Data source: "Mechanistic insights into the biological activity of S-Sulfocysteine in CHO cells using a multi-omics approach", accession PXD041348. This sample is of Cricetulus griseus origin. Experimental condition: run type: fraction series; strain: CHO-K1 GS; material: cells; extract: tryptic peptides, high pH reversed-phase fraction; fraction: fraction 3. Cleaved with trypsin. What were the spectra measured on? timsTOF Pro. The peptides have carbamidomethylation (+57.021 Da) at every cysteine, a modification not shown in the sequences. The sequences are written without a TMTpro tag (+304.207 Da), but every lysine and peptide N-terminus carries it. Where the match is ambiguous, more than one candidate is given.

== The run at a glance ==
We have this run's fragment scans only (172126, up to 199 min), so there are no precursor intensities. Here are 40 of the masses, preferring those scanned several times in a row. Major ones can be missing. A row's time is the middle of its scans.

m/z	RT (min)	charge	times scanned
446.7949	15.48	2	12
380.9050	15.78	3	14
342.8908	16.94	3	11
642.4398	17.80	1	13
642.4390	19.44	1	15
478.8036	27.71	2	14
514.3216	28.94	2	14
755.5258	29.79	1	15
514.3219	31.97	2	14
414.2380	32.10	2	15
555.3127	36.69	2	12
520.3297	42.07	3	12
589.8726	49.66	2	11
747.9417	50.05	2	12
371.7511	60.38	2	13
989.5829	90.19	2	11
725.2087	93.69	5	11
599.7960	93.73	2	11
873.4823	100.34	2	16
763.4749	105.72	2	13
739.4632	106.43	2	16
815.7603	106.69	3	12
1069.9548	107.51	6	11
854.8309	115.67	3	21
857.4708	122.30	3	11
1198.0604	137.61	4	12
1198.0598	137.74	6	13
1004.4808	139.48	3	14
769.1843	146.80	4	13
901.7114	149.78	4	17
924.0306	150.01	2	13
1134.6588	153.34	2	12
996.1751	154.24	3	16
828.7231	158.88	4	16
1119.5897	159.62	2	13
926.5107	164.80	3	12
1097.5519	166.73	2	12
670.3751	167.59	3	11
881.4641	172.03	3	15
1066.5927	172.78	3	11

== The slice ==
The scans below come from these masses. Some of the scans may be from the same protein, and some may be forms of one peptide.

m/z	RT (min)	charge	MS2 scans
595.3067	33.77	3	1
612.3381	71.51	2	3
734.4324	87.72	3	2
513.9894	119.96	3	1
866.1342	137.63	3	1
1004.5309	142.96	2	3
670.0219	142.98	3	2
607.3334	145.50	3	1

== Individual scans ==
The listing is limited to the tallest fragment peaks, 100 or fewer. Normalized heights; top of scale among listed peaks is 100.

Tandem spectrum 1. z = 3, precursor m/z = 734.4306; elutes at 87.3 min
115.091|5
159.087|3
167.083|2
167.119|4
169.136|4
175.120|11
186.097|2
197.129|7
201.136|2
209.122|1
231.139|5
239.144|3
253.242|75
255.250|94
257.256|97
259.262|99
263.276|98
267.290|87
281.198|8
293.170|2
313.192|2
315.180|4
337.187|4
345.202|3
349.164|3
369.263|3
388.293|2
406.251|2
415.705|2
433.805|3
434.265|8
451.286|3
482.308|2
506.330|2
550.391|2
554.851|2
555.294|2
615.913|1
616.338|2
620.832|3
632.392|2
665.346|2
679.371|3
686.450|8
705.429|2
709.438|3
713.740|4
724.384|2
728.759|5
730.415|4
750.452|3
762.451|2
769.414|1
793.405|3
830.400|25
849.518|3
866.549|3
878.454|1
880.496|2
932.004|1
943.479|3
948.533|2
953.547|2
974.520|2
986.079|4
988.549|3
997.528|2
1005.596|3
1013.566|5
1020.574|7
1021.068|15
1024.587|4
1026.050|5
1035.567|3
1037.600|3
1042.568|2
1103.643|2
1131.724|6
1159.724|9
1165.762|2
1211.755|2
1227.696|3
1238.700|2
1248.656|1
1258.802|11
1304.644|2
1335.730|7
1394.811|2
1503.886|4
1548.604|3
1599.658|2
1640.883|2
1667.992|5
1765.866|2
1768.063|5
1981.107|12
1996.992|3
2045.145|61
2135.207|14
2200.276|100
Top candidate: EKPPVVLPAQETER
Assignment confidence: highly likely
Labelled peaks:
| m/z | ion |
|---|---|
| 175.120 | y1 |
| 415.705 | y7 2+ |
| 434.265 | b1 |
| 482.308 | b3 2+ |
| 686.450 | b7 2+ |
| 728.759 | precursor-NH3 3+ |
| 830.400 | y7 |
| 849.518 | b2-NH3 |
| 866.549 | b2 |
| 943.479 | y8 |
| 1042.568 | y9 |
| 1159.724 | b5 |
| 1258.802 | b6 |
| 1335.730 | y12 |
| 1768.063 | y13 |

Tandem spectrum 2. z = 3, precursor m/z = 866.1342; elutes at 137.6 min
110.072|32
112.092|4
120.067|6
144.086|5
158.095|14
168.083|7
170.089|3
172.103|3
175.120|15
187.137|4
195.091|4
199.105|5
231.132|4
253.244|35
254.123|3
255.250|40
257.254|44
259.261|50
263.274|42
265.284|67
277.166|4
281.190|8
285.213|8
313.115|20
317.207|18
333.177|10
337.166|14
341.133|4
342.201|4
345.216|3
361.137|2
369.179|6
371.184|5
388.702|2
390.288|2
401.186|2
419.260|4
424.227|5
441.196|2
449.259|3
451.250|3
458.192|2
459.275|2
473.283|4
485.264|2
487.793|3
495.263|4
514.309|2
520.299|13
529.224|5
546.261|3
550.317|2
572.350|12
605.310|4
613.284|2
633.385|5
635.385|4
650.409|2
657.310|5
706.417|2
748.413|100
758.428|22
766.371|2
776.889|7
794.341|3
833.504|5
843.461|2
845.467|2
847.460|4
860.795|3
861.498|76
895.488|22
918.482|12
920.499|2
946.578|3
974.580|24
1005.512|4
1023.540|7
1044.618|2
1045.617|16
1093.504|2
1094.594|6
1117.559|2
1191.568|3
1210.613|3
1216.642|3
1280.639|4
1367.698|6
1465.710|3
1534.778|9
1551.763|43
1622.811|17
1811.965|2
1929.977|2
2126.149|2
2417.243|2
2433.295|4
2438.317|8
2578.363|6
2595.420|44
Top candidate: NTLDLIAPSSADAQHWVQGLR
Assignment confidence: almost certain
Labelled peaks:
| m/z | ion |
|---|---|
| 110.072 | immonium H |
| 158.095 | y1-NH3 |
| 175.120 | y1 |
| 342.201 | internal-LDL |
| 361.137 | internal-SSAD |
| 419.260 | b1 |
| 473.283 | y4 |
| 520.299 | b2 |
| 529.224 | internal-PSSADA |
| 572.350 | y5 |
| 605.310 | y10 2+ |
| 633.385 | b3 |
| 748.413 | b4 |
| 758.428 | y6 |
| 833.504 | a5 |
| 861.498 | b5 |
| 895.488 | y7 |
| 974.580 | b6 |
| 1023.540 | y8 |
| 1045.617 | b7 |
| 1094.594 | y9 |
| 1117.559 | b18-H2O 2+ |
| 1280.639 | y11 |
| 1367.698 | y12 |
| 1551.763 | y14 |
| 1622.811 | y15 |

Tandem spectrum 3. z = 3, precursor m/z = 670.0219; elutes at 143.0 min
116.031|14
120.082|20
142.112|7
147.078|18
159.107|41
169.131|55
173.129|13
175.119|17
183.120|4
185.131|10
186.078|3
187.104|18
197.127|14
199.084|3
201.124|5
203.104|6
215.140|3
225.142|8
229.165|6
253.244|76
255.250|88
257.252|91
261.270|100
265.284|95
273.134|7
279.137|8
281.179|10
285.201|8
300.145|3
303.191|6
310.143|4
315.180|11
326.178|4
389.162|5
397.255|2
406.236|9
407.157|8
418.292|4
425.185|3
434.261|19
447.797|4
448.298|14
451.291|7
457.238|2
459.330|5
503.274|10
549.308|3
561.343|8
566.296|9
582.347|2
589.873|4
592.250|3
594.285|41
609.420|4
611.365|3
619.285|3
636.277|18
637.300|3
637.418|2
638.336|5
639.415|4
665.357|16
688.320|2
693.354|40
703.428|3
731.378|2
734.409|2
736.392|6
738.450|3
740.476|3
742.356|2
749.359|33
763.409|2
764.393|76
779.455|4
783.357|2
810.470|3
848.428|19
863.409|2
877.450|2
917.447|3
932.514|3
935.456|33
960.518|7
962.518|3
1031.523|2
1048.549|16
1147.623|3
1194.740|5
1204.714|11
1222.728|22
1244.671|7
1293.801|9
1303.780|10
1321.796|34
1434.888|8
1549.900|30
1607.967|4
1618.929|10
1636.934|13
Top candidate: ECVAPVLSVLTECAR
Assignment confidence: almost certain
Labelled peaks:
| m/z | ion |
|---|---|
| 175.119 | y1 |
| 389.162 | y3-NH3 |
| 434.261 | b1 |
| 566.296 | a2 |
| 594.285 | b2 |
| 636.277 | y5 |
| 665.357 | a3 |
| 693.354 | b3 |
| 749.359 | y6 |
| 764.393 | b4 |
| 848.428 | y7 |
| 917.447 | y8-H2O |
| 932.514 | a6 |
| 935.456 | y8 |
| 960.518 | b6 |
| 1031.523 | y9-NH3 |
| 1048.549 | y9 |
| 1147.623 | y10 |
| 1244.671 | y11 |
Likely co-fragmented peptide: SAKPETVIDSLLQ/3 at m/z 670.40, with y1 147.078, b6 1222.728, b7 1321.796, b8 1434.888, b9 1549.900, b10 1636.934

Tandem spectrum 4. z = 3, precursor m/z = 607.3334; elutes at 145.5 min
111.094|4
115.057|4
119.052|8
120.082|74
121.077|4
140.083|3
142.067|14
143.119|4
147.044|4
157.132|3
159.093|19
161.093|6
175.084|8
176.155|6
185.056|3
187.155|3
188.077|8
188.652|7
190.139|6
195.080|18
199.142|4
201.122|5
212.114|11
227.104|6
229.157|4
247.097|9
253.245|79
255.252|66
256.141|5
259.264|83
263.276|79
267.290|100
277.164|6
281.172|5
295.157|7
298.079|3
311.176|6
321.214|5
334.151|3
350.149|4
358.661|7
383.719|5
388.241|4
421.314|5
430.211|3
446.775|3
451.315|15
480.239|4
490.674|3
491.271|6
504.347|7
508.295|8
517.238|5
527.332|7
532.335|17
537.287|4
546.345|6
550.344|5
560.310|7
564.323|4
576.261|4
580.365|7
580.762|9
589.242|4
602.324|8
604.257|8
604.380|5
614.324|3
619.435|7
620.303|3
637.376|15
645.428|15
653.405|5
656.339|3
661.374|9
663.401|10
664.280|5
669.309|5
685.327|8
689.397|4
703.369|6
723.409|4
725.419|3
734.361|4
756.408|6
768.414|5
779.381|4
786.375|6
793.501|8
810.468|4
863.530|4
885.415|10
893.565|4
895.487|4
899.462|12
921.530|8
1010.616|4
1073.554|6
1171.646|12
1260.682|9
Top candidate: VQIFEMMDAK
Assignment confidence: almost certain
Labelled peaks:
| m/z | ion |
|---|---|
| 120.082 | immonium F |
| 451.315 | y1 |
| 504.347 | a2 |
| 532.335 | b2 |
| 637.376 | y3 |
| 645.428 | b3 |
| 768.414 | y4 |
| 899.462 | y5 |
| 921.530 | b5 |

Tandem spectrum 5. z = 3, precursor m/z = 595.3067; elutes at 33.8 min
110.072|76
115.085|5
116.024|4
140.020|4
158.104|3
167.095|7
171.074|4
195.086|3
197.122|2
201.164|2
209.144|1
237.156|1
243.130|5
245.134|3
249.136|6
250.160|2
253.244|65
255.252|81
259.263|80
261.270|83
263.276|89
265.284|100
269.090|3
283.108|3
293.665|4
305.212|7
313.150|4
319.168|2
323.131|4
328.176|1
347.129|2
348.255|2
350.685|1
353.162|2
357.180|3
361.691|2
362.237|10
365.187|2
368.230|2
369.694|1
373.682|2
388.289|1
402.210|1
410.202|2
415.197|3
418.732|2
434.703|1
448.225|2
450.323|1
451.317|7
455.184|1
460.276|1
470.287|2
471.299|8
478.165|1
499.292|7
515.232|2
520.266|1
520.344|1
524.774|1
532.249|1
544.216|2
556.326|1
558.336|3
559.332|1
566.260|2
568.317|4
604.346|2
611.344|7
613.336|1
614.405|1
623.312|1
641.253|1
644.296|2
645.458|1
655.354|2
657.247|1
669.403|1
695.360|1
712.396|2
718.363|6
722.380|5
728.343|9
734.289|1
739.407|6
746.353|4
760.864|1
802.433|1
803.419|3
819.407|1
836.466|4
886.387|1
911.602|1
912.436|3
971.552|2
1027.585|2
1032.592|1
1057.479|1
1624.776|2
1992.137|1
Top candidate: GHSCTTPQCK
Assignment confidence: almost certain
Labelled peaks:
| m/z | ion |
|---|---|
| 110.072 | immonium H |
| 293.665 | b3 2+ |
| 305.212 | tag ion |
| 361.691 | y3-NH3 2+ |
| 362.237 | b1 |
| 373.682 | b4 2+ |
| 415.197 | b5-H2O 2+ |
| 418.732 | y4 2+ |
| 451.317 | y1 |
| 471.299 | a2 |
| 499.292 | b2 |
| 558.336 | a3 |
| 568.317 | b3-H2O |
| 611.344 | y2 |
| 718.363 | a4 |
| 722.380 | y3-NH3 |
| 728.343 | b4-H2O |
| 739.407 | y3 |
| 746.353 | b4 |
| 836.466 | y4 |

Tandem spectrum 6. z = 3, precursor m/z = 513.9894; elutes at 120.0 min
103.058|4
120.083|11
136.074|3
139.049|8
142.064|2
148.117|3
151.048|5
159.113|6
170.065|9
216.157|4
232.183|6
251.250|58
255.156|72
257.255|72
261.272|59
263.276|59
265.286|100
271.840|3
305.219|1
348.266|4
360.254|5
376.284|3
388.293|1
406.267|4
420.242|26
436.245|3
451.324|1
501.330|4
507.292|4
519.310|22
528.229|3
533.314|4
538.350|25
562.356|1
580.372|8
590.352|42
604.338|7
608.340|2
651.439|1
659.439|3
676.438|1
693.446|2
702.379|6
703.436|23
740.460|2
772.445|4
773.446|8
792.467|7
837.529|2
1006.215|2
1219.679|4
Top candidate: DVALSVLSK
Assignment confidence: almost certain
Labelled peaks:
| m/z | ion |
|---|---|
| 420.242 | b1 |
| 451.324 | y1 |
| 519.310 | b2 |
| 538.350 | y2 |
| 562.356 | a3 |
| 590.352 | b3 |
| 651.439 | y3 |
| 703.436 | b4 |
| 772.445 | b5-H2O |
| 837.529 | y5 |

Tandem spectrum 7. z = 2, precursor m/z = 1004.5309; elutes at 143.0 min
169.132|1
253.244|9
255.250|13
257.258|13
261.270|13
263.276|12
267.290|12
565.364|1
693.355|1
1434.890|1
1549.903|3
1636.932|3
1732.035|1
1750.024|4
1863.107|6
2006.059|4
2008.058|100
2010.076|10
Top candidate: ECVAPVLSVLTECAR
Assignment confidence: about even
Labelled peaks:
| m/z | ion |
|---|---|
| 693.355 | b3 |
| 2008.058 | precursor |

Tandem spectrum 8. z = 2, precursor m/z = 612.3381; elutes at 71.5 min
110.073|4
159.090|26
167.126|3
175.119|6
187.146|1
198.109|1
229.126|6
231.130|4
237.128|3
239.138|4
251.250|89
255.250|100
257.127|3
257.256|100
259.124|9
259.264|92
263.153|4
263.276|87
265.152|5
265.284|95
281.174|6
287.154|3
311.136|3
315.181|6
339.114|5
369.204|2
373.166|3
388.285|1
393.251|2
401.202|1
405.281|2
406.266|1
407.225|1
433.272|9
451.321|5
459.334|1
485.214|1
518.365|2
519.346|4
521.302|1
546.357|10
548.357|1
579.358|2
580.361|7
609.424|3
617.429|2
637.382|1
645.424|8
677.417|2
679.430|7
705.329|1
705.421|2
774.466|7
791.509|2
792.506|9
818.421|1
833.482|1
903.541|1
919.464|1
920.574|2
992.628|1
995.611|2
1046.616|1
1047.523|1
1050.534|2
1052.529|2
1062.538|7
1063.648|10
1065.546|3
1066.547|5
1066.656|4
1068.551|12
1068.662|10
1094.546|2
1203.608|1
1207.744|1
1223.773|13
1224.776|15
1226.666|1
Top candidate: TIWQESR
Assignment confidence: highly likely
Labelled peaks:
| m/z | ion |
|---|---|
| 159.090 | immonium W |
| 175.119 | y1 |
| 401.202 | y6-NH3 2+ |
| 406.266 | b1 |
| 519.346 | b2 |
| 705.329 | y5 |
| 705.421 | b3 |
| 818.421 | y6 |
| 833.482 | b4 |

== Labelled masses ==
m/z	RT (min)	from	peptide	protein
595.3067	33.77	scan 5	GHSCTTPQCK	Cdc27
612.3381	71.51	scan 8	TIWQESR	Plcd1
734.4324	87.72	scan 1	EKPPVVLPAQETER	Ric8a
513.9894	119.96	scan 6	DVALSVLSK	Cdc27
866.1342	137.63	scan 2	NTLDLIAPSSADAQHWVQGLR	Plcd1
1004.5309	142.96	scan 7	ECVAPVLSVLTECAR (uncertain)	Ric8a, if the peptide is right
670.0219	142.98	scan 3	ECVAPVLSVLTECAR	Ric8a
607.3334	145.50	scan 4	VQIFEMMDAK	Nek6

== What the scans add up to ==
- Scans 1 and 3: 2 peptides of Synembryn (Ric8a, A0A098KXF9). These scans cover residues 206-219 and 328-342 of its 530 residues. Scan 7 may belong here too.
- Scans 2 and 8: 2 peptides of Phosphoinositide phospholipase C (Plcd1, G3GVA5). These scans cover residues 76-82 and 132-152 of its 782 residues.
- Scans 5 and 6: 2 peptides of Cell division cycle protein 27 homolog (Cdc27, A0A8C2QGW7). These scans cover residues 63-72 and 556-564 of its 831 residues.